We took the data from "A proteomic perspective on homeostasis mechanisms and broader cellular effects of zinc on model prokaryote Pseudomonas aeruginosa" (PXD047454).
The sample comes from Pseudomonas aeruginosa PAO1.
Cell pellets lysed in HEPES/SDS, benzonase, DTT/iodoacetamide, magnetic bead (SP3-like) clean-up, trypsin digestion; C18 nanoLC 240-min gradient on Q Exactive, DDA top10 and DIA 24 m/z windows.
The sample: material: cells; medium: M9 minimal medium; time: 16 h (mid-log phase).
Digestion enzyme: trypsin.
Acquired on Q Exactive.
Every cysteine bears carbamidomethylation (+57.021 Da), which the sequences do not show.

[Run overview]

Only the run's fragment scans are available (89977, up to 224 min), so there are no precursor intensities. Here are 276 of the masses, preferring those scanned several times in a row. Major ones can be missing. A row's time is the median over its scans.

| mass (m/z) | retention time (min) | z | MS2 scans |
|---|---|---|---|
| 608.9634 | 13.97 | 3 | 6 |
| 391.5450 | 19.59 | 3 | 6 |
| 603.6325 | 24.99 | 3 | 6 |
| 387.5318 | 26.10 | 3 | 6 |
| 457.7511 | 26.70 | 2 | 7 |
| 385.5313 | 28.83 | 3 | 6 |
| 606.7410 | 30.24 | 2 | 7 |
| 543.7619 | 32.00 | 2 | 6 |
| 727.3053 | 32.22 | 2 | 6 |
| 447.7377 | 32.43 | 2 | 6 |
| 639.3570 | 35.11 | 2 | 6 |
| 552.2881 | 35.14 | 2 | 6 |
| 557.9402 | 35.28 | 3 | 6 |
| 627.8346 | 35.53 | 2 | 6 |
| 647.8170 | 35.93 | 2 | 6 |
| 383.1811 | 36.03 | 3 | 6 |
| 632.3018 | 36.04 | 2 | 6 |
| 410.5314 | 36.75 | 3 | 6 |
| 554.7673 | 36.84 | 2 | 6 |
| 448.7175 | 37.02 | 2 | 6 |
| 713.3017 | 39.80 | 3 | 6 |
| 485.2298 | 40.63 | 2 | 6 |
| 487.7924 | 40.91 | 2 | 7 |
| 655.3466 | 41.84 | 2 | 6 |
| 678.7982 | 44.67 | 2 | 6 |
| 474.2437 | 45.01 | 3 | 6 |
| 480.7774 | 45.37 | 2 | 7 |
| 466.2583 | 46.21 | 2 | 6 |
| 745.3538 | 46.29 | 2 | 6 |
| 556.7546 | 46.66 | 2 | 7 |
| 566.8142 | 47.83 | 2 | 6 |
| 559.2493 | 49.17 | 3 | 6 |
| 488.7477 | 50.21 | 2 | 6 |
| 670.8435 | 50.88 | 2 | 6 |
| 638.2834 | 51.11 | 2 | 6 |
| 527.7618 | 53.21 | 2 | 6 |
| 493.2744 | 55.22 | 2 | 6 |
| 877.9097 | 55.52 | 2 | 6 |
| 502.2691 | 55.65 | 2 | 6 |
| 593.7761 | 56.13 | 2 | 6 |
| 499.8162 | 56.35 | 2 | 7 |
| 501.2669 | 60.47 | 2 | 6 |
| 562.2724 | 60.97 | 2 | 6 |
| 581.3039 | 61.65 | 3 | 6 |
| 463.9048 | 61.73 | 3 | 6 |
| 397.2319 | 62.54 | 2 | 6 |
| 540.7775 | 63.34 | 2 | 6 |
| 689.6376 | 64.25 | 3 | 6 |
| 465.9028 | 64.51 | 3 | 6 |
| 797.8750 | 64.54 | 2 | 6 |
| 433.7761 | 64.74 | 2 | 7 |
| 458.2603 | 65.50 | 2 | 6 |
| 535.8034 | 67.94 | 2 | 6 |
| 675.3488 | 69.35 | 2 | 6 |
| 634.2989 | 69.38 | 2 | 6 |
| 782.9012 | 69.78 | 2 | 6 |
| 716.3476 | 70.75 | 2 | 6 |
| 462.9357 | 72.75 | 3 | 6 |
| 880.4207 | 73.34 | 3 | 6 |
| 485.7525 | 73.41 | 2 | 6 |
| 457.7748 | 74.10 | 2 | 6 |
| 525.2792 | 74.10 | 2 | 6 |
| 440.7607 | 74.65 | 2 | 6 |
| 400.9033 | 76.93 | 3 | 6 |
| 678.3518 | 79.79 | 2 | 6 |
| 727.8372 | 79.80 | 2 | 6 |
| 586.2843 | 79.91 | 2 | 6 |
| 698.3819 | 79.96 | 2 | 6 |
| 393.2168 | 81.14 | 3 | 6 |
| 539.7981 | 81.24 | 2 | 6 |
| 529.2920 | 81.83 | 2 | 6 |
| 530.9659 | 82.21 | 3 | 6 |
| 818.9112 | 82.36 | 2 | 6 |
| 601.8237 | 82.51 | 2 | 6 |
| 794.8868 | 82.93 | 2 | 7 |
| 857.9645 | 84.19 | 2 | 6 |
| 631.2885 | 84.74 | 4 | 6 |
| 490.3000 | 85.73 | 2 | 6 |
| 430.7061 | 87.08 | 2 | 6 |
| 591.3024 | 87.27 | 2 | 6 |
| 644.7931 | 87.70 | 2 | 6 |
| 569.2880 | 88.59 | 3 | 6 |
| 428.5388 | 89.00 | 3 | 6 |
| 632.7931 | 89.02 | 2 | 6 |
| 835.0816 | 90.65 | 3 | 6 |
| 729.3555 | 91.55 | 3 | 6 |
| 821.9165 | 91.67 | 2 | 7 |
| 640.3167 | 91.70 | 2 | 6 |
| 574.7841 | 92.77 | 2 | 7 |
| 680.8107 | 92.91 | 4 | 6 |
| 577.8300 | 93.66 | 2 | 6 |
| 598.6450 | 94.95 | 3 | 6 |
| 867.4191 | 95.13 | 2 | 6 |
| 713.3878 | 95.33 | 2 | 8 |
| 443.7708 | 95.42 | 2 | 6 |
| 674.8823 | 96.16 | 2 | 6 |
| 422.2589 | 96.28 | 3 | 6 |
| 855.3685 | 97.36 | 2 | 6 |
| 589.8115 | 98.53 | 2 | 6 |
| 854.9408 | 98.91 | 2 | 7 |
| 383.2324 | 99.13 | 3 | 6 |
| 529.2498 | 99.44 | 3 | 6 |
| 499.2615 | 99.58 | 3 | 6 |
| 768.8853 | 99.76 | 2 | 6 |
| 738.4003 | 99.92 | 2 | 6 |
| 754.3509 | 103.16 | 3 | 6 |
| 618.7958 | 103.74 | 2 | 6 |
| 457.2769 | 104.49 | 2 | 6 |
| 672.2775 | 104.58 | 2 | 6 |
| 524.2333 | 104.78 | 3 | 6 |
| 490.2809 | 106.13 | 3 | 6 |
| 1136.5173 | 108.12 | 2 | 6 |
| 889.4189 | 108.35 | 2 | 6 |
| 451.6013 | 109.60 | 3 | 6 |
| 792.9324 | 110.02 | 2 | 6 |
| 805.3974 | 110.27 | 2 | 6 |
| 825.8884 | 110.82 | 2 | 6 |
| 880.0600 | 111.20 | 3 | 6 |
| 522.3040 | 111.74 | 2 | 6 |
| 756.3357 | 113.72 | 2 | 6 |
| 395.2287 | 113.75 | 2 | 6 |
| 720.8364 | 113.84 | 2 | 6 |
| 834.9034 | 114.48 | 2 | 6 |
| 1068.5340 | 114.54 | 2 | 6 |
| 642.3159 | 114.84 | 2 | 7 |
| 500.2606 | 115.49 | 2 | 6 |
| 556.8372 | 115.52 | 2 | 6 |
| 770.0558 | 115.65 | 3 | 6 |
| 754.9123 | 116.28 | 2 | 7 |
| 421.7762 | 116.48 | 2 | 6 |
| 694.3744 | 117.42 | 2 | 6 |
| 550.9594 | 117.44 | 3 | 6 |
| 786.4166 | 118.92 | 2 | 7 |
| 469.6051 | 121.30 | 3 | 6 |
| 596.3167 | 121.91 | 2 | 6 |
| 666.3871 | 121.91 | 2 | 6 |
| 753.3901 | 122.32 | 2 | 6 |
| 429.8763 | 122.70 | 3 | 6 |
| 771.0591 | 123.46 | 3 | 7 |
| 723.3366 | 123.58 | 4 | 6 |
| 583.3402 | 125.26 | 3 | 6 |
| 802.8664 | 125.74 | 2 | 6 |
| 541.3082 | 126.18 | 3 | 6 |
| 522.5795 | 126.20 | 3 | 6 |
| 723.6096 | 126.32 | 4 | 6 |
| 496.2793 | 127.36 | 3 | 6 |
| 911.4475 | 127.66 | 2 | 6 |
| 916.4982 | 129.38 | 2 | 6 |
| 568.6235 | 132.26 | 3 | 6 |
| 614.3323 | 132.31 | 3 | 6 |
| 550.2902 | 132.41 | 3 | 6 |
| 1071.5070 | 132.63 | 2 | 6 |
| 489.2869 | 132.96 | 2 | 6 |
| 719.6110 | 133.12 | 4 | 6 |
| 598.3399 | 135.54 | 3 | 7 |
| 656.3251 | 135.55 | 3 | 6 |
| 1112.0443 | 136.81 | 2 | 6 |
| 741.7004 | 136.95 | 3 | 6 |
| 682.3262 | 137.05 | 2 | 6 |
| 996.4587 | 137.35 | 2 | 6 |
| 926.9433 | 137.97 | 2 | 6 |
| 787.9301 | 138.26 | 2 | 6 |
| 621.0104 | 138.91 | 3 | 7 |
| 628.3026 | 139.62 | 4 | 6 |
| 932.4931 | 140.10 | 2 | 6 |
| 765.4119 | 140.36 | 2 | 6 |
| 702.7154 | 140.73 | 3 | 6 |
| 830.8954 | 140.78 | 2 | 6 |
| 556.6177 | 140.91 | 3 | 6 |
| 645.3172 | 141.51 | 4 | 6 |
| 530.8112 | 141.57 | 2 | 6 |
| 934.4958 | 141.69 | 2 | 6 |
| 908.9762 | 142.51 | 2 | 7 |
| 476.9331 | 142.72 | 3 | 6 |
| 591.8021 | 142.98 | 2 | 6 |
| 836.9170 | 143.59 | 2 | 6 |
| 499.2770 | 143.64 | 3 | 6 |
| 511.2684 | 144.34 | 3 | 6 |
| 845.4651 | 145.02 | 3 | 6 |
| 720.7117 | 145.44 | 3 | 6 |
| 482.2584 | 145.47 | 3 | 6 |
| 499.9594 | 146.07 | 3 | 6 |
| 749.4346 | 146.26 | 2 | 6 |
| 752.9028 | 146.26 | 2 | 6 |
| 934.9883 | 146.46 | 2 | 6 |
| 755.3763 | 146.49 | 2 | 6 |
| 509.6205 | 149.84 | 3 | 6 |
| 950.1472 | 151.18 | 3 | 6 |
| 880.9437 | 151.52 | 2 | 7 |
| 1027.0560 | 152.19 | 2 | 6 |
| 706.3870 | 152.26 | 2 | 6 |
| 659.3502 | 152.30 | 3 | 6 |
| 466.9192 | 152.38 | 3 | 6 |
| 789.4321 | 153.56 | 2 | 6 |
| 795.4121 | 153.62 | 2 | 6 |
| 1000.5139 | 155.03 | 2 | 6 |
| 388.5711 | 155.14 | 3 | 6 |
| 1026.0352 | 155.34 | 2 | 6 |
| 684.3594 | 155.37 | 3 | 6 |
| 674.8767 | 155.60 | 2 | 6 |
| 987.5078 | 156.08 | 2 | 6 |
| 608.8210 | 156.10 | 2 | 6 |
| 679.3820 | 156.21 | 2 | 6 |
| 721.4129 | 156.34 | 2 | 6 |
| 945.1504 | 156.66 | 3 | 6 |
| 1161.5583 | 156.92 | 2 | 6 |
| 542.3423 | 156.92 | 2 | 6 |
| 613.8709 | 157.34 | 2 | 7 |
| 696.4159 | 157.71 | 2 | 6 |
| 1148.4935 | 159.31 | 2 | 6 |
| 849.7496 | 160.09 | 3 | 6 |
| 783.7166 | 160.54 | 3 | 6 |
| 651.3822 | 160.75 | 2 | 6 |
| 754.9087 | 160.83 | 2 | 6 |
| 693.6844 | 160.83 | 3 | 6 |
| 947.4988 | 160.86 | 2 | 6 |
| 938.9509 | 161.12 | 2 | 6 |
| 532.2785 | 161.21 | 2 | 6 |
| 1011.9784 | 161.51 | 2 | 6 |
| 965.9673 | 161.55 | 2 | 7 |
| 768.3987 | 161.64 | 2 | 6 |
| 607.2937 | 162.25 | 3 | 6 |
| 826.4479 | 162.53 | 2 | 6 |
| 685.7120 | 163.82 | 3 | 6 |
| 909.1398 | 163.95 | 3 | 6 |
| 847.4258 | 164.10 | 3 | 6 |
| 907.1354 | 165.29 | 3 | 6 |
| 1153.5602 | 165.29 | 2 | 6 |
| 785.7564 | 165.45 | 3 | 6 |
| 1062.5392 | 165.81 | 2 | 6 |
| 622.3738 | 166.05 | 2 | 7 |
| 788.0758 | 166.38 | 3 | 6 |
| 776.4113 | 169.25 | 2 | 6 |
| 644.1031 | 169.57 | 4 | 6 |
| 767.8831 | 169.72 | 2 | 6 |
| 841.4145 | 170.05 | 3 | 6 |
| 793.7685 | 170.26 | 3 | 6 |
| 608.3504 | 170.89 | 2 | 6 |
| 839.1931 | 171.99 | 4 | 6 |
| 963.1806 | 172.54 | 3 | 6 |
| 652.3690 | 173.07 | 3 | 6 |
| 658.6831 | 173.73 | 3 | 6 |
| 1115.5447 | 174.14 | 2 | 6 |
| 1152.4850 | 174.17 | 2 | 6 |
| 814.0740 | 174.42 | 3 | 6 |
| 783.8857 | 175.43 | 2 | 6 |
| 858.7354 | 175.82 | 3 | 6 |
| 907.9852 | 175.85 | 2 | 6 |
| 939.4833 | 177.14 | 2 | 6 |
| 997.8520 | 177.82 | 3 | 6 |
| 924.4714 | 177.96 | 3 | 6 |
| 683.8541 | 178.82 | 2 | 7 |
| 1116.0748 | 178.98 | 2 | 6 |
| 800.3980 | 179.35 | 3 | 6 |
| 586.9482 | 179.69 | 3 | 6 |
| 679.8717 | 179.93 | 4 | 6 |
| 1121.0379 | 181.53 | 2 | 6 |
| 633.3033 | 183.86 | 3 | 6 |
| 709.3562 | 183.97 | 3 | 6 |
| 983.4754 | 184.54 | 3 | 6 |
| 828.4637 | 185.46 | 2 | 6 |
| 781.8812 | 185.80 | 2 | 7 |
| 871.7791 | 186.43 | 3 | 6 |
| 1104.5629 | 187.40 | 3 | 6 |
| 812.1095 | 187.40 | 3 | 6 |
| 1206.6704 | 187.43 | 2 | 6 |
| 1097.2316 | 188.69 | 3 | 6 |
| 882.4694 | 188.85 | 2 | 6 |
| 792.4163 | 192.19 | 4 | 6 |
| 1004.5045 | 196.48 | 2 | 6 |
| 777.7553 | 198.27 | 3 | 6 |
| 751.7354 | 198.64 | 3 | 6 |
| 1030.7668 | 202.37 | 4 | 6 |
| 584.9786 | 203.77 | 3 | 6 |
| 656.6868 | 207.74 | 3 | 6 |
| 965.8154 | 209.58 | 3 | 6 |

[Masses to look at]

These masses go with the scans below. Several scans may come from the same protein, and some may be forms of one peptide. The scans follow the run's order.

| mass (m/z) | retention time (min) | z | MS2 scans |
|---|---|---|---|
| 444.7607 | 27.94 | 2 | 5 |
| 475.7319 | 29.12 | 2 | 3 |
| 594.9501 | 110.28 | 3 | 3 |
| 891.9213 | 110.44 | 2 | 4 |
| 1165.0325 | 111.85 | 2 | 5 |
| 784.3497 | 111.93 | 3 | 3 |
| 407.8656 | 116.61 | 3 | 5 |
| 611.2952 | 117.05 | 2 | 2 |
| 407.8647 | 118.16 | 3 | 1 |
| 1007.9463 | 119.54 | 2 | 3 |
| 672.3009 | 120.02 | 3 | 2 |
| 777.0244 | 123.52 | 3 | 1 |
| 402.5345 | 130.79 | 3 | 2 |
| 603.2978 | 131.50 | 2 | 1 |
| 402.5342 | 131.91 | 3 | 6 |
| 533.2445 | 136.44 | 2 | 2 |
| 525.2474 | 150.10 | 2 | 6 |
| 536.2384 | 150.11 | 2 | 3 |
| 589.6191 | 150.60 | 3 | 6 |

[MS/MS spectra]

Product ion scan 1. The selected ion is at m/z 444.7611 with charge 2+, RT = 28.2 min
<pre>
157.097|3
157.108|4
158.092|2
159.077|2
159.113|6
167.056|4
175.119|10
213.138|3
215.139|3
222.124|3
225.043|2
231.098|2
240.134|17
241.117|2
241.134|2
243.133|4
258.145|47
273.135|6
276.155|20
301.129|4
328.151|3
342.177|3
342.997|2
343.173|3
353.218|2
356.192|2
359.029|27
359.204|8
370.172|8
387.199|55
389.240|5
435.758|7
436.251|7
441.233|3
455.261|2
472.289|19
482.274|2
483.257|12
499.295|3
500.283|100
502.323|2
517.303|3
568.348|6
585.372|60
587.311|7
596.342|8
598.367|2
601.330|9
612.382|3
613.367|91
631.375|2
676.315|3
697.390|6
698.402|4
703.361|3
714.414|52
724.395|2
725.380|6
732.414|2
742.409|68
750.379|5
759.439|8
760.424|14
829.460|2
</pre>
Suggested sequence: RTELLEK
Conf.: confident, 99%
Other contenders: none
Protein: Porin B (oprB, Q51485)
Ions assigned: [(276.155, "y2 +EK"), (389.240, "y3 +L"), (502.323, "y4 +L"), (732.414, "y6 +TE"), (387.199, "b3 +RTE"), (500.283, "b4 +L"), (613.367, "b5 +L"), (742.409, "b6 +E"), (258.145, "y2-H2O"), (370.172, "b3-NH3"), (482.274, "b4-H2O"), (483.257, "b4-NH3"), (596.342, "b5-NH3"), (724.395, "b6-H2O"), (725.380, "b6-NH3"), (359.204, "a3"), (472.289, "a4"), (585.372, "a5"), (714.414, "a6"), (435.758, "parent-H2O++"), (436.251, "parent-NH3++"), (215.139, "internal EL-CO"), (231.098, "internal TE"), (243.133, "internal EL")]

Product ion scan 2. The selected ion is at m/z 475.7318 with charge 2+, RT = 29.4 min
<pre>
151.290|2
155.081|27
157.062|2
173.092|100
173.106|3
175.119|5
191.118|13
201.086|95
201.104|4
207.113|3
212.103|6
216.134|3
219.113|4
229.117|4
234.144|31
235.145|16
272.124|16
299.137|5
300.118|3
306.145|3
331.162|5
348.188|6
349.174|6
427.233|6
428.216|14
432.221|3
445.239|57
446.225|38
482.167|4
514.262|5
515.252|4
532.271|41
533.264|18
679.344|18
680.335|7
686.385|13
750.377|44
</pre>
Suggested sequence: AEAFSPNSK
Conf.: confident, 99%
Other contenders: none
Protein: Porin B (oprB, Q51485)
Ions assigned: [(234.144, "y2 +SK"), (348.188, "y3 +N"), (445.239, "y4 +P"), (532.271, "y5 +S"), (679.344, "y6 +F"), (750.377, "y7 +A"), (201.086, "b2 +AE"), (272.124, "b3 +A"), (216.134, "y2-H2O"), (331.162, "y3-NH3"), (427.233, "y4-H2O"), (428.216, "y4-NH3"), (514.262, "y5-H2O"), (173.092, "a2"), (191.118, "internal AF-CO"), (212.103, "internal PN"), (219.113, "internal AF"), (299.137, "internal SPN"), (306.145, "internal AFS")]

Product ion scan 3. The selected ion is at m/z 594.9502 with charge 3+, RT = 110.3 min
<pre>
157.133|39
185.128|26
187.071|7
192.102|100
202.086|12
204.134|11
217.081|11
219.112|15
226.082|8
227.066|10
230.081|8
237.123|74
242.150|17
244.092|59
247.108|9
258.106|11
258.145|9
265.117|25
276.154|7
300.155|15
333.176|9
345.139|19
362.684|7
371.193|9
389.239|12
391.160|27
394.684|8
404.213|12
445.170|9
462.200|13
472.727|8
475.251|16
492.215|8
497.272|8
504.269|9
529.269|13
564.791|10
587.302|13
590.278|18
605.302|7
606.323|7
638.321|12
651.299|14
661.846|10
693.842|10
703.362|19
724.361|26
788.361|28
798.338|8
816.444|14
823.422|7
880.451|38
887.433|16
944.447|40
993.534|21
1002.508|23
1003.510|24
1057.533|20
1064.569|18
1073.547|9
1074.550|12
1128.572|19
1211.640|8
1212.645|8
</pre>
Suggested sequence: YTDQFALGVHM[Oxidation]DLEK
Conf.: confident, 99%
Other contenders: none
Protein: Porin B (oprB, Q51485)
Ions assigned: [(276.154, "y2 +EK"), (389.239, "y3 +L"), (504.269, "y4 +D"), (651.299, "y5 +M[Oxidation]"), (788.361, "y6 +H"), (394.684, "y6++"), (887.433, "y7 +V"), (944.447, "y8 +G"), (472.727, "y8++"), (1057.533, "y9 +L"), (529.269, "y9++"), (1128.572, "y10 +A"), (564.791, "y10++"), (638.321, "y11++ +F"), (265.117, "b2 +YT"), (258.145, "y2-H2O"), (587.302, "y5-CH4SO"), (724.361, "y6-CH4SO"), (362.684, "y6-CH4SO++"), (880.451, "y8-CH4SO"), (993.534, "y9-CH4SO"), (497.272, "y9-CH4SO++"), (1064.569, "y10-CH4SO"), (1211.640, "y11-CH4SO"), (606.323, "y11-CH4SO++"), (693.842, "y12-NH3++"), (247.108, "b2-H2O"), (237.123, "a2"), (345.139, "internal TDQ"), (391.160, "internal DQF"), (462.200, "internal DQFA"), (1212.645, "y11-CH4SO M+1")]
Likely co-fragmented peptide: LAGELLDAAEGK/2 at m/z 593.82, with b2 185.128, y2 204.134, b3 242.150, y3 333.176, b4 371.193, y4 404.213, y5 475.251, y6 590.278, y7 703.362, y8 816.444, y10 1002.508, y11 1073.547

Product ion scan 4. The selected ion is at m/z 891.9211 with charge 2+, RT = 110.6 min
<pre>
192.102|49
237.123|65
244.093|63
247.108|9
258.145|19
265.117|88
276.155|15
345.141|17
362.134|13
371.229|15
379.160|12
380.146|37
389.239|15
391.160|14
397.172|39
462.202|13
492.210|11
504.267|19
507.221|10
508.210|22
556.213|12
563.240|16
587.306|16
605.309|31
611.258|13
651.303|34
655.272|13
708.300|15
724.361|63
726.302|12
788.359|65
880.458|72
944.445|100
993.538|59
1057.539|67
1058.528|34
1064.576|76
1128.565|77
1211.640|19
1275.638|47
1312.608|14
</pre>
The same neutral mass as scan 3, at another charge and at about the same time. The peaks in common include that scan's y2, y3, y4, y5, y6, y8, y9 and y10.
Suggested sequence: YTDQFALGVHM[Oxidation]DLEK
Conf.: confident, 99%
Other contenders: none
Protein: Porin B (oprB, Q51485)
Ions assigned: [(276.155, "y2 +EK"), (389.239, "y3 +L"), (504.267, "y4 +D"), (651.303, "y5 +M[Oxidation]"), (788.359, "y6 +H"), (944.445, "y8 +GV"), (1057.539, "y9 +L"), (1128.565, "y10 +A"), (1275.638, "y11 +F"), (265.117, "b2 +YT"), (380.146, "b3 +D"), (508.210, "b4 +Q"), (655.272, "b5 +F"), (726.302, "b6 +A"), (258.145, "y2-H2O"), (371.229, "y3-H2O"), (587.306, "y5-CH4SO"), (724.361, "y6-CH4SO"), (880.458, "y8-CH4SO"), (993.538, "y9-CH4SO"), (1064.576, "y10-CH4SO"), (1211.640, "y11-CH4SO"), (247.108, "b2-H2O"), (362.134, "b3-H2O"), (708.300, "b6-H2O"), (237.123, "a2"), (244.093, "internal DQ"), (345.141, "internal TDQ"), (391.160, "internal DQF"), (492.210, "internal TDQF")]

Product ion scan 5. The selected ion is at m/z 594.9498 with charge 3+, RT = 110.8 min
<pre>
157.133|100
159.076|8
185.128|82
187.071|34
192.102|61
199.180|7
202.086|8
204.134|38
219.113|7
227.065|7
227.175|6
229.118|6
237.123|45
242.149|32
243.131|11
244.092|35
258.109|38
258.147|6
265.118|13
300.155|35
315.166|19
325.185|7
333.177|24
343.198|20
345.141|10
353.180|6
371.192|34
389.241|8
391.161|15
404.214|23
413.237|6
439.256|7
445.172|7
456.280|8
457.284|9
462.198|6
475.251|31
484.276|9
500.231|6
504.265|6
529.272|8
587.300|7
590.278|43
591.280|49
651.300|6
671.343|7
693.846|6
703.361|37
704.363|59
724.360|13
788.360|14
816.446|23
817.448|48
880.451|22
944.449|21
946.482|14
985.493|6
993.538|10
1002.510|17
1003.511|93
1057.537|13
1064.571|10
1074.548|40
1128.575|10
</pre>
The same neutral mass as scan 4, in a different charge state and at about the same time. Recurring here: that scan's b2, y3, y4, y5, y6, y8, y9 and y10.
Suggested sequence: YTDQFALGVHM[Oxidation]DLEK
Conf.: probable, 90%
Other contenders: none
Protein: Porin B (oprB, Q51485)
Ions assigned: [(389.241, "y3 +LEK"), (504.265, "y4 +D"), (651.300, "y5 +M[Oxidation]"), (788.360, "y6 +H"), (944.449, "y8 +GV"), (1057.537, "y9 +L"), (529.272, "y9++"), (1128.575, "y10 +A"), (265.118, "b2 +YT"), (258.147, "y2-H2O"), (587.300, "y5-CH4SO"), (724.360, "y6-CH4SO"), (880.451, "y8-CH4SO"), (993.538, "y9-CH4SO"), (1064.571, "y10-CH4SO"), (693.846, "y12-NH3++"), (237.123, "a2")]
Likely co-fragmented peptide: LAGELLDAAEGK/2 at m/z 593.82, with b2 185.128, y2 204.134, b3 242.149, y3 333.177, b4 371.192, y4 404.214, y5 475.251, b5 484.276, y6 590.278, y7 703.361, y8 816.446, y10 1002.510

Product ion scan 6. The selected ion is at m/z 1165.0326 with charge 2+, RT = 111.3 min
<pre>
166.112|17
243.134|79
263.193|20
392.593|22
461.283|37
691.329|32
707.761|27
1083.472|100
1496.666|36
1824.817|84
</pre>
Suggested sequence: LEYVGEAAANLDGGYDDDKTGR
Conf.: probable, 90%
Other contenders: none
Protein: Porin B (oprB, Q51485)
Ions assigned: [(461.283, "y4"), (1083.472, "y10"), (1496.666, "y14"), (1824.817, "y18"), (243.134, "b2 +LE"), (691.329, "b6")]

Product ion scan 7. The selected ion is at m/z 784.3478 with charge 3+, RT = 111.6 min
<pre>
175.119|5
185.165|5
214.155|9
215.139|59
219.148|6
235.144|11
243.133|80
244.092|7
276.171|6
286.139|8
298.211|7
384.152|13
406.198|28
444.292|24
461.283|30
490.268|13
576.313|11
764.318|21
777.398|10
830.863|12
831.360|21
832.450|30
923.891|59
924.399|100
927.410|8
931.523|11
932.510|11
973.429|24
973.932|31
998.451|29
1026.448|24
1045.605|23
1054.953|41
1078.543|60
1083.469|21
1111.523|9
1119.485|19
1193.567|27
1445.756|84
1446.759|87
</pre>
Suggested sequence: LEYVGEAAANLDGGYDDDKTGR and a sodium ion in place of a proton (+21.982 Da), position not fixed by the fragments
Conf.: possible, 40%
Other contenders: none
Protein: Porin B (oprB, Q51485), if the peptide is right
Ions assigned: [(175.119, "y1 +R"), (461.283, "y4 +KTG"), (576.313, "y5 +D"), (1026.448, "y9"), (1083.469, "y10 +G"), (830.863, "y16++"), (923.891, "y18++ +GE"), (973.429, "y19++ +V"), (1054.953, "y20++ +Y"), (1119.485, "y21++ +E"), (243.133, "b2 +LE"), (406.198, "b3 +Y"), (215.139, "a2"), (286.139, "internal VGE"), (831.360, "y16++ M+1"), (924.399, "y18++ M+1"), (973.932, "y19++ M+1")]

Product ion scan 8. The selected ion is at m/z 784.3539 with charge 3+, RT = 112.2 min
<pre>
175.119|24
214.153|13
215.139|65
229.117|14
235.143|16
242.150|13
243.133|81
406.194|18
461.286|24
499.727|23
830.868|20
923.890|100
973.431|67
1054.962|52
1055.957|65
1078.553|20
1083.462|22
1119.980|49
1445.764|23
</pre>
Suggested sequence: LEYVGEAAANLDGGYDDDKTGR with a sodium ion in place of a proton (+21.982 Da) (unlocalised)
Conf.: possible, 40%
Other contenders: none
Protein: Porin B (oprB, Q51485), if the peptide is right
Ions assigned: [(175.119, "y1 +R"), (461.286, "y4 +KTG"), (1083.462, "y10"), (830.868, "y16++"), (923.890, "y18++ +GE"), (973.431, "y19++ +V"), (1054.962, "y20++ +Y"), (243.133, "b2 +LE"), (406.194, "b3 +Y"), (215.139, "a2")]

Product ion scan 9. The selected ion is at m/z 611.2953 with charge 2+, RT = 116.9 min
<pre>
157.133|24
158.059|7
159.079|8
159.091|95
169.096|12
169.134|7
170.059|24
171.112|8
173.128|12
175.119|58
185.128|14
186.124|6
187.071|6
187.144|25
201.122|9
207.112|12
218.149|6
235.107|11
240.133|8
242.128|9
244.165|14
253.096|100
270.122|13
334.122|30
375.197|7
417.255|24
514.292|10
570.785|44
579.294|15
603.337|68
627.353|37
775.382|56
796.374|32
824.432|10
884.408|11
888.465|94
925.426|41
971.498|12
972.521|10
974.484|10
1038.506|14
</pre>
Suggested sequence: WM[Oxidation]LGDWGGKR
Conf.: confident, 99%
Other contenders: none
Protein: Porin B (oprB, Q51485)
Ions assigned: [(175.119, "y1 +R"), (417.255, "y4 +GGK"), (603.337, "y5 +W"), (775.382, "y7 +GD"), (888.465, "y8 +L"), (334.122, "b2 +WM[Oxidation]"), (971.498, "y9-CH4SO"), (270.122, "b2-CH4SO"), (579.294, "parent-CH4SO++"), (171.112, "internal LG"), (186.124, "internal GK"), (159.091, "imm. W")]

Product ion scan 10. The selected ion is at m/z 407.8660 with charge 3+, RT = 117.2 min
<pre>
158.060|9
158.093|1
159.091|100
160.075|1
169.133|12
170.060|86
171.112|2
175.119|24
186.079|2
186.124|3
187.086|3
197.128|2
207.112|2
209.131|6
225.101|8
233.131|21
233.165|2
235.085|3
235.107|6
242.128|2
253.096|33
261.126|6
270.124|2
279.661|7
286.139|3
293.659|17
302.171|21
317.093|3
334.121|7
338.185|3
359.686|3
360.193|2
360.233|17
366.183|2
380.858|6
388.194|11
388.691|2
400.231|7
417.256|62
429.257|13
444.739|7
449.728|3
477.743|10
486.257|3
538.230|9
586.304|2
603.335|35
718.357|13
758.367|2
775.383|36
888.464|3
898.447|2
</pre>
Same neutral mass as scan 9, in a different charge state and at about the same time. Shared peaks include scan 9's b2, y1, y4, y5, y7 and y8.
Suggested sequence: WM[Oxidation]LGDWGGKR
Conf.: confident, 99%
Other contenders: none
Protein: Porin B (oprB, Q51485)
Ions assigned: [(175.119, "y1 +R"), (360.233, "y3 +GK"), (417.256, "y4 +G"), (209.131, "y4++"), (603.335, "y5 +W"), (302.171, "y5++"), (718.357, "y6 +D"), (359.686, "y6++"), (775.383, "y7 +G"), (388.194, "y7++"), (888.464, "y8 +L"), (444.739, "y8++"), (334.121, "b2 +WM[Oxidation]"), (158.093, "y1-NH3"), (400.231, "y4-NH3"), (586.304, "y5-NH3"), (293.659, "y5-NH3++"), (270.124, "b2-CH4SO"), (171.112, "internal LG"), (186.124, "internal GK"), (233.131, "internal M[Oxidation]L-CO"), (261.126, "internal M[Oxidation]L"), (286.139, "internal LGD"), (159.091, "imm. W")]

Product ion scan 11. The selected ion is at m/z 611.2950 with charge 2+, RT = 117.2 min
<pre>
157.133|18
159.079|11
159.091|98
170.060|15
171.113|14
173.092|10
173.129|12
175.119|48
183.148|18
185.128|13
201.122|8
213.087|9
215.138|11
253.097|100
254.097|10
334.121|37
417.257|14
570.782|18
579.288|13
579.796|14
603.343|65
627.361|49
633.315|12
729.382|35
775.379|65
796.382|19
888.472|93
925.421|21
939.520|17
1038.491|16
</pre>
The same precursor as scan 9 and at about the same time. Shared peaks include that scan's b2, y1, y4, y5, y7 and y8.
Suggested sequence: WM[Oxidation]LGDWGGKR
Conf.: confident, 99%
Other contenders: none
Protein: Porin B (oprB, Q51485)
Ions assigned: [(175.119, "y1 +R"), (417.257, "y4 +GGK"), (603.343, "y5 +W"), (775.379, "y7 +GD"), (888.472, "y8 +L"), (334.121, "b2 +WM[Oxidation]"), (171.113, "internal LG"), (159.091, "imm. W")]

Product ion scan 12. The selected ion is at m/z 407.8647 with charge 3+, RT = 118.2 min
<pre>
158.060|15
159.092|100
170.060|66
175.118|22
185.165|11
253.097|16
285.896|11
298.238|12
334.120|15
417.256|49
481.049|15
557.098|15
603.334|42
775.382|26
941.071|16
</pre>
Same neutral mass as scan 11, in a different charge state. Recurring here: scan 11's b2, y1, y4, y5 and y7.
Suggested sequence: WM[Oxidation]LGDWGGKR
Conf.: confident, 99%
Other contenders: none
Protein: Porin B (oprB, Q51485)
Ions assigned: [(175.118, "y1 +R"), (417.256, "y4 +GGK"), (603.334, "y5 +W"), (775.382, "y7 +GD"), (334.120, "b2 +WM[Oxidation]"), (159.092, "imm. W")]

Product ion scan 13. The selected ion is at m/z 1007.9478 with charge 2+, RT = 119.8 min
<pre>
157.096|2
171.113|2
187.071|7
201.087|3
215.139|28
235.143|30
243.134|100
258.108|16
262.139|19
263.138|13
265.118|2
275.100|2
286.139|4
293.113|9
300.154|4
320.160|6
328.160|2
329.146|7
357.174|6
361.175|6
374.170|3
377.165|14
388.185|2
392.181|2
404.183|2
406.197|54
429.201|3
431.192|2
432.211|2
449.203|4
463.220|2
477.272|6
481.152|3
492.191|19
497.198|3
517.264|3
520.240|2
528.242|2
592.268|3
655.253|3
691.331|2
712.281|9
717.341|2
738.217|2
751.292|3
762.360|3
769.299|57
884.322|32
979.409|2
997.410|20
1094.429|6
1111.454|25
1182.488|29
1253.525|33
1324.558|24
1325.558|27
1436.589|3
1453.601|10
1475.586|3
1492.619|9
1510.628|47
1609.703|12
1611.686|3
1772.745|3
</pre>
Compared with scan 6, this peptide measures about 314.17 Da lighter. Recurring here: scan 6's b2 and b6. Moved by the same mass: scan 6's y10 to 769.299 (y7 here), y14 to 1182.488 (y11 here), y18 to 1510.628 (y15 here).
Suggested sequence: LEYVGEAAANLDGGYDDDK
Conf.: confident, 99%
Other contenders: none
Protein: Porin B (oprB, Q51485)
Ions assigned: [(262.139, "y2 +DK"), (377.165, "y3 +D"), (492.191, "y4 +D"), (655.253, "y5 +Y"), (712.281, "y6 +G"), (769.299, "y7 +G"), (884.322, "y8 +D"), (997.410, "y9 +L"), (1111.454, "y10 +N"), (1182.488, "y11 +A"), (1253.525, "y12 +A"), (1324.558, "y13 +A"), (1453.601, "y14 +E"), (1510.628, "y15 +G"), (1609.703, "y16 +V"), (1772.745, "y17 +Y"), (243.134, "b2 +LE"), (406.197, "b3 +Y"), (691.331, "b6 +VGE"), (762.360, "b7 +A"), (751.292, "y7-H2O"), (979.409, "y9-H2O"), (1094.429, "y10-NH3"), (1436.589, "y14-NH3"), (1492.619, "y15-H2O"), (388.185, "b3-H2O"), (215.139, "a2"), (157.096, "internal VG"), (187.071, "internal GE"), (201.087, "internal EA"), (235.143, "internal YV-CO"), (258.108, "internal GEA"), (263.138, "internal YV"), (265.118, "internal EY-CO"), (275.100, "internal EY-H2O"), (286.139, "internal VGE"), (293.113, "internal EY"), (320.160, "internal YVG"), (328.160, "internal AAAN"), (329.146, "internal GEAA"), (357.174, "internal VGEA"), (374.170, "internal EYV-H2O"), (392.181, "internal EYV"), (449.203, "internal EYVG"), (1325.558, "y13 M+1")]

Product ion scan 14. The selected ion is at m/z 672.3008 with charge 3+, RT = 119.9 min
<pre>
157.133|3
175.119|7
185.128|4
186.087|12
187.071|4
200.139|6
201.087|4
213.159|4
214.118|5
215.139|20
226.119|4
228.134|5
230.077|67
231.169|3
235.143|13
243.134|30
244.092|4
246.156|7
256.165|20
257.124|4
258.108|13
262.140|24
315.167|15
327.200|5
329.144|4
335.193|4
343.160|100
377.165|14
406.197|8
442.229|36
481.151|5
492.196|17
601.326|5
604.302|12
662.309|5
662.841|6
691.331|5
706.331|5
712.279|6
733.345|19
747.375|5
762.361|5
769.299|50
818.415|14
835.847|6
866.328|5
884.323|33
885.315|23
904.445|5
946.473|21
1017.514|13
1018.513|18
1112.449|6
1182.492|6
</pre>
The same neutral mass as scan 13, in a different charge state and at about the same time. The peaks in common include scan 13's b7, y2, y3, y4, y6, y7, y8 and y11.
Suggested sequence: LEYVGEAAANLDGGYDDDK
Conf.: confident, 99%
Other contenders: none
Protein: Porin B (oprB, Q51485)
Ions assigned: [(262.140, "y2 +DK"), (377.165, "y3 +D"), (492.196, "y4 +D"), (712.279, "y6 +GY"), (769.299, "y7 +G"), (884.323, "y8 +D"), (1182.492, "y11 +ANL"), (243.134, "b2 +LE"), (406.197, "b3 +Y"), (691.331, "b6 +VGE"), (762.361, "b7 +A"), (904.445, "b9 +AA"), (215.139, "a2"), (214.118, "internal AAA"), (230.077, "internal DGG"), (257.124, "internal AAN"), (258.108, "internal GEA"), (329.144, "internal GEAA"), (343.160, "internal NLD")]

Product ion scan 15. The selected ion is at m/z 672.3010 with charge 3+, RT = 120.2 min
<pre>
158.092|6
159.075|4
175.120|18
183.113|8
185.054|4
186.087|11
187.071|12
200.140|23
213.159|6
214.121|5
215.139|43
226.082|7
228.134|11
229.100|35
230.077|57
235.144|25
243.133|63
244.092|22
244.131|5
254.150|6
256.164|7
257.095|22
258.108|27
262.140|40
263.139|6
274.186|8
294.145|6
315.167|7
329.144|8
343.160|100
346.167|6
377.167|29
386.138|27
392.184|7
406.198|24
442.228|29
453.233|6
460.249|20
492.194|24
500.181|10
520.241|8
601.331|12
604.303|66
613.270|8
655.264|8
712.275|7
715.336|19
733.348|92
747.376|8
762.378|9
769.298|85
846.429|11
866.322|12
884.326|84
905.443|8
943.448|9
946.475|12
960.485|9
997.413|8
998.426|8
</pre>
Same neutral mass as scan 13, at another charge and at about the same time. Shared peaks include that scan's y2, y3, y4, y5, y6, y7, y8 and y9.
Suggested sequence: LEYVGEAAANLDGGYDDDK
Conf.: confident, 99%
Other contenders: none
Protein: Porin B (oprB, Q51485)
Ions assigned: [(262.140, "y2 +DK"), (377.167, "y3 +D"), (492.194, "y4 +D"), (655.264, "y5 +Y"), (712.275, "y6 +G"), (769.298, "y7 +G"), (884.326, "y8 +D"), (997.413, "y9 +L"), (243.133, "b2 +LE"), (406.198, "b3 +Y"), (762.378, "b7"), (244.131, "y2-H2O"), (866.322, "y8-H2O"), (215.139, "a2"), (214.121, "internal AAA"), (230.077, "internal DGG"), (258.108, "internal GEA"), (329.144, "internal GEAA"), (343.160, "internal NLD"), (392.184, "internal EYV")]

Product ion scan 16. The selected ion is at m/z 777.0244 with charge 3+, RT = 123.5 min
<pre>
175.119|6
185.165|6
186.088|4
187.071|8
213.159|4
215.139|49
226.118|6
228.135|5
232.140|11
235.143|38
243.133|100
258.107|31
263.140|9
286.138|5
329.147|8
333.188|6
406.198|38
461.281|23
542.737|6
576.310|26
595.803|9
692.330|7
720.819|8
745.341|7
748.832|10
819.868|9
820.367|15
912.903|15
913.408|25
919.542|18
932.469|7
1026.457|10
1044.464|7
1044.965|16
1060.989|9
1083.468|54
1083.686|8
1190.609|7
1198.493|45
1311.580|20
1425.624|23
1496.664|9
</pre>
The same neutral mass as scan 6, in a different charge state, but 12 min later. The peaks in common include scan 6's b2, y4, y10 and y14.
Suggested sequence: LEYVGEAAANLDGGYDDDKTGR
Conf.: confident, 99%
Other contenders: none
Protein: Porin B (oprB, Q51485)
Ions assigned: [(175.119, "y1 +R"), (232.140, "y2 +G"), (333.188, "y3 +T"), (461.281, "y4 +K"), (576.310, "y5 +D"), (1026.457, "y9"), (1083.468, "y10 +G"), (1198.493, "y11 +D"), (1311.580, "y12 +L"), (1425.624, "y13 +N"), (1496.664, "y14 +A"), (748.832, "y14++"), (819.868, "y16++ +AA"), (912.903, "y18++ +GE"), (243.133, "b2 +LE"), (406.198, "b3 +Y"), (215.139, "a2"), (186.088, "internal AN"), (187.071, "internal GE"), (228.135, "internal NL"), (235.143, "internal YV-CO"), (258.107, "internal GEA"), (263.140, "internal YV"), (286.138, "internal VGE"), (329.147, "internal GEAA"), (820.367, "y16++ M+1"), (913.408, "y18++ M+1")]

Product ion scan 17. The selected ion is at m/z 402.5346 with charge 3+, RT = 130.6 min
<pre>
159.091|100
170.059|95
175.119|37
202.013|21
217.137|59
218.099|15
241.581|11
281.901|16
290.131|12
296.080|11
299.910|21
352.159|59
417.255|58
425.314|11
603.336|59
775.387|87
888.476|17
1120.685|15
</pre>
Relative to scan 12, the neutral mass is about 15.99 Da lighter. The peaks in common include that scan's y1, y4, y5 and y7.
Suggested sequence: WMLGDWGGKR
Conf.: confident, 99%
Other contenders: none
Protein: Porin B (oprB, Q51485)
Ions assigned: [(175.119, "y1 +R"), (417.255, "y4 +GGK"), (603.336, "y5 +W"), (775.387, "y7 +GD"), (888.476, "y8 +L"), (290.131, "a2"), (159.091, "imm. W")]

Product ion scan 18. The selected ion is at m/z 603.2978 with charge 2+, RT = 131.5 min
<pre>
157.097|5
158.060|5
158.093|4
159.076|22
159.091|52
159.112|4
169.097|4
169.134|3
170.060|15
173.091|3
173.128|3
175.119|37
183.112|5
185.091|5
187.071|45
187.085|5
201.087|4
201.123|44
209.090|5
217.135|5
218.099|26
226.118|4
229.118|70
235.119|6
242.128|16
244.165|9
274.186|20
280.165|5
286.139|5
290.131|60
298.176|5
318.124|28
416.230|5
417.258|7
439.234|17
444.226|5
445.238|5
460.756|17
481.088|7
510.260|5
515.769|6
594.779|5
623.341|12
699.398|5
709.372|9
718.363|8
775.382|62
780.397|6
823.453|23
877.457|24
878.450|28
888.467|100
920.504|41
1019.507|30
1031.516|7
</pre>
The same neutral mass as scan 17, in a different charge state. Recurring here: scan 17's y1, y4, y7 and y8.
Suggested sequence: WMLGDWGGKR
Conf.: confident, 99%
Other contenders: none
Protein: Porin B (oprB, Q51485)
Ions assigned: [(175.119, "y1 +R"), (417.258, "y4 +GGK"), (718.363, "y6 +DW"), (775.382, "y7 +G"), (888.467, "y8 +L"), (1019.507, "y9 +M"), (510.260, "y9++"), (318.124, "b2 +WM"), (158.093, "y1-NH3"), (290.131, "a2"), (594.779, "parent-NH3++"), (159.091, "imm. W")]
Likely co-fragmented peptide: DAVPSIYEALK/2 at m/z 603.32, with b2 187.071, b3 286.139, y5 623.341, y7 823.453, y8 920.504

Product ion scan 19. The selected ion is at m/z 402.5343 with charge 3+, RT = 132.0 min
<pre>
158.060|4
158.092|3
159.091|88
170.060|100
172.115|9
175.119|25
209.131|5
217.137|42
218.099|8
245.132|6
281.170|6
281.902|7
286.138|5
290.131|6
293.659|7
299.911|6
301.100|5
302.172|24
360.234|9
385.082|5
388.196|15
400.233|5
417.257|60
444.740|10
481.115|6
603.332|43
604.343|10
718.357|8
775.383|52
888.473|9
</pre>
The same neutral mass as scan 18, at another charge. Recurring here: that scan's y1, y4, y6, y7 and y8.
Suggested sequence: WMLGDWGGKR
Conf.: confident, 99%
Other contenders: none
Protein: Porin B (oprB, Q51485)
Ions assigned: [(175.119, "y1 +R"), (360.234, "y3 +GK"), (417.257, "y4 +G"), (209.131, "y4++"), (603.332, "y5 +W"), (302.172, "y5++"), (718.357, "y6 +D"), (775.383, "y7 +G"), (388.196, "y7++"), (888.473, "y8 +L"), (444.740, "y8++"), (158.092, "y1-NH3"), (400.233, "y4-NH3"), (293.659, "y5-NH3++"), (290.131, "a2"), (217.137, "internal ML-CO"), (245.132, "internal ML"), (286.138, "internal LGD"), (159.091, "imm. W")]

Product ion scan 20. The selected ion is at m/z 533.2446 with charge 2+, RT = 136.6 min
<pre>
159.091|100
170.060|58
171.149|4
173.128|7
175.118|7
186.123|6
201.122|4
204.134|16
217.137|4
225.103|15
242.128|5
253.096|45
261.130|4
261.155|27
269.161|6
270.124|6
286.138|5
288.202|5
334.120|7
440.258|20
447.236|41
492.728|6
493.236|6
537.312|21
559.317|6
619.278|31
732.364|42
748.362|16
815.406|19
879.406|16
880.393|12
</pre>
Compared with scan 12, the neutral mass is about 156.10 Da lighter. Shared peaks include scan 12's b2. Shifted by that mass: scan 12's y4 to 261.155 (y3 here), y5 to 447.236 (y4 here), y7 to 619.278 (y6 here).
Suggested sequence: WM[Oxidation]LGDWGGK
Conf.: confident, 99%
Other contenders: none
Protein: Porin B (oprB, Q51485)
Ions assigned: [(204.134, "y2 +GK"), (261.155, "y3 +G"), (447.236, "y4 +W"), (619.278, "y6 +GD"), (732.364, "y7 +L"), (879.406, "y8 +M[Oxidation]"), (334.120, "b2 +WM[Oxidation]"), (186.123, "y2-H2O"), (815.406, "y8-CH4SO"), (270.124, "b2-CH4SO"), (286.138, "internal LGD"), (159.091, "imm. W")]

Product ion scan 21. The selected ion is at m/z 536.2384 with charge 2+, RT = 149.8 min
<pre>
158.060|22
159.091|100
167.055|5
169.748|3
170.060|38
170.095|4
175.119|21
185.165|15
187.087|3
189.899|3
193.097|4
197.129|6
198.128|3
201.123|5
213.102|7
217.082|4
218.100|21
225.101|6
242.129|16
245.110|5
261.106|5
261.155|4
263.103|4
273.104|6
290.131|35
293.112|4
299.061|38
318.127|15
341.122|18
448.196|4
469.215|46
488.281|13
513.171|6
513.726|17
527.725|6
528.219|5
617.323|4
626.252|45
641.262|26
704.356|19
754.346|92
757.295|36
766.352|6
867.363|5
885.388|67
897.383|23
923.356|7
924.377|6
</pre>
Against scan 18, this peptide measures about 134.12 Da lighter. Recurring here: that scan's b2. Shifted by that mass: that scan's y7 to 641.262 (y6 here), y8 to 754.346 (y7 here), y9 to 885.388 (y8 here).
Suggested sequence: WMLGDWGGK plus a sodium ion in place of a proton (+21.982 Da), site not determined
Conf.: probable, 90%
Other contenders: none
Protein: Porin B (oprB, Q51485)
Ions assigned: [(261.155, "y3 +GGK"), (641.262, "y6 +GD[Cation:Na]W"), (754.346, "y7 +L"), (885.388, "y8 +M"), (318.127, "b2 +WM"), (290.131, "a2"), (527.725, "parent-NH3++"), (159.091, "imm. W")]

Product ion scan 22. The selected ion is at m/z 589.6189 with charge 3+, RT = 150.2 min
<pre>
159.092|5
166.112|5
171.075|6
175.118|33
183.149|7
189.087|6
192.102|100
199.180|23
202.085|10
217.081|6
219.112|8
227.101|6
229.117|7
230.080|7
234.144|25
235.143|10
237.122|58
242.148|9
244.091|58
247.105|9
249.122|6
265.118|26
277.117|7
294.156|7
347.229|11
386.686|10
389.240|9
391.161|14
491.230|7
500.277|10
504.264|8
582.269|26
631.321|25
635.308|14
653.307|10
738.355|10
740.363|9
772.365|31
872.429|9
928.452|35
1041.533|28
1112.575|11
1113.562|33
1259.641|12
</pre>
Compared with scan 5, this peptide measures about 15.99 Da lighter. The peaks in common include scan 5's b2, y3 and y4. Moved by the same mass: scan 5's y5 to 635.308, y6 to 772.365, y8 to 928.452, y9 to 1041.533, y10 to 1112.575.
Suggested sequence: YTDQFALGVHMDLEK
Conf.: confident, 99%
Other contenders: none
Protein: Porin B (oprB, Q51485)
Ions assigned: [(389.240, "y3 +LEK"), (504.264, "y4 +D"), (635.308, "y5 +M"), (772.365, "y6 +H"), (386.686, "y6++"), (928.452, "y8 +GV"), (1041.533, "y9 +L"), (1112.575, "y10 +A"), (1259.641, "y11 +F"), (265.118, "b2 +YT"), (247.105, "b2-H2O"), (237.122, "a2"), (242.148, "internal ALG"), (294.156, "internal GVH"), (391.161, "internal DQF")]

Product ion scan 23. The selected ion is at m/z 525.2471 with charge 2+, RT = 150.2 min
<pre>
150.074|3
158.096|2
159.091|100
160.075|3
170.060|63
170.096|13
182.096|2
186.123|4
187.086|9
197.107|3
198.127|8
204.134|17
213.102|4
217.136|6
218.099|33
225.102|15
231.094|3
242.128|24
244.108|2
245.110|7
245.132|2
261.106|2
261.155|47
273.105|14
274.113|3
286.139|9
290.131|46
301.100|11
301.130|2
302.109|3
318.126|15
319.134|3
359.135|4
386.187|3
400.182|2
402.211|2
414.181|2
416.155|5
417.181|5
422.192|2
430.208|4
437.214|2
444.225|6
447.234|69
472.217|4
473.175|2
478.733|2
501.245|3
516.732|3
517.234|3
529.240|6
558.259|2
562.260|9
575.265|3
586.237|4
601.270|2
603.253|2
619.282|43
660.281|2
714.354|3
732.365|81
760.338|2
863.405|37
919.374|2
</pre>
Relative to scan 20, the neutral mass is about 15.99 Da lighter. Shared peaks include scan 20's y2, y3, y4, y6 and y7. Moved by the same mass: scan 20's b2 to 318.126, y8 to 863.405.
Suggested sequence: WMLGDWGGK
Conf.: confident, 99%
Other contenders: none
Protein: Porin B (oprB, Q51485)
Ions assigned: [(204.134, "y2 +GK"), (261.155, "y3 +G"), (447.234, "y4 +W"), (562.260, "y5 +D"), (619.282, "y6 +G"), (732.365, "y7 +L"), (863.405, "y8 +M"), (318.126, "b2 +WM"), (603.253, "b5 +LGD"), (186.123, "y2-H2O"), (430.208, "y4-NH3"), (601.270, "y6-H2O"), (714.354, "y7-H2O"), (290.131, "a2"), (575.265, "a5"), (516.732, "parent-NH3++"), (217.136, "internal ML-CO"), (244.108, "internal WG"), (245.132, "internal ML"), (286.139, "internal LGD"), (301.130, "internal WGG"), (359.135, "internal GDW"), (416.155, "internal GDWG"), (417.181, "internal MLGD"), (472.217, "internal LGDW"), (159.091, "imm. W"), (517.234, "parent-NH3++ M+1")]

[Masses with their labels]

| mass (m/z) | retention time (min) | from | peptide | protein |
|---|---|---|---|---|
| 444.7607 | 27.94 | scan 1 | RTELLEK | oprB |
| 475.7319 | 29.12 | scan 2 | AEAFSPNSK | oprB |
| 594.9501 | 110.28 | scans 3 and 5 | YTDQFALGVHM[Oxidation]DLEK | oprB |
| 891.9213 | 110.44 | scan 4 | YTDQFALGVHM[Oxidation]DLEK | oprB |
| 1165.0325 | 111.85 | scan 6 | LEYVGEAAANLDGGYDDDKTGR | oprB |
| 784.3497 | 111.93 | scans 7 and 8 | LEYVGEAAANLDGGYDDDKTGR, carrying a sodium ion in place of a proton (+21.982 Da) at an undetermined site (only a guess) | oprB, if the peptide is right |
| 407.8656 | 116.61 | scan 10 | WM[Oxidation]LGDWGGKR | oprB |
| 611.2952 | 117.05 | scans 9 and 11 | WM[Oxidation]LGDWGGKR | oprB |
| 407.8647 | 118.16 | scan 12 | WM[Oxidation]LGDWGGKR | oprB |
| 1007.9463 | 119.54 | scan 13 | LEYVGEAAANLDGGYDDDK | oprB |
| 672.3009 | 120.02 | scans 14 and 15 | LEYVGEAAANLDGGYDDDK | oprB |
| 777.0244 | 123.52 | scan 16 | LEYVGEAAANLDGGYDDDKTGR | oprB |
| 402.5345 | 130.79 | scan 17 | WMLGDWGGKR | oprB |
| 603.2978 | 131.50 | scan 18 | WMLGDWGGKR | oprB |
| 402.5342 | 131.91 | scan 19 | WMLGDWGGKR | oprB |
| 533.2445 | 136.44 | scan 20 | WM[Oxidation]LGDWGGK | oprB |
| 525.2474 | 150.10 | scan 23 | WMLGDWGGK | oprB |
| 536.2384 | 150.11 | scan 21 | WMLGDWGGK + a sodium ion in place of a proton (+21.982 Da) (site open) | oprB |
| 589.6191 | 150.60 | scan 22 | YTDQFALGVHMDLEK | oprB |

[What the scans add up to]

- Scans 1, 2, 3, 4, 5, 6, 9, 10, 11, 12, 13, 14, 15, 16, 17, 18, 19, 20, 21, 22 and 23: 7 peptides of Porin B (oprB, Q51485). These scans cover residues 32-56 and 62-98 of its 454 residues. Scans 7 and 8 may belong here too.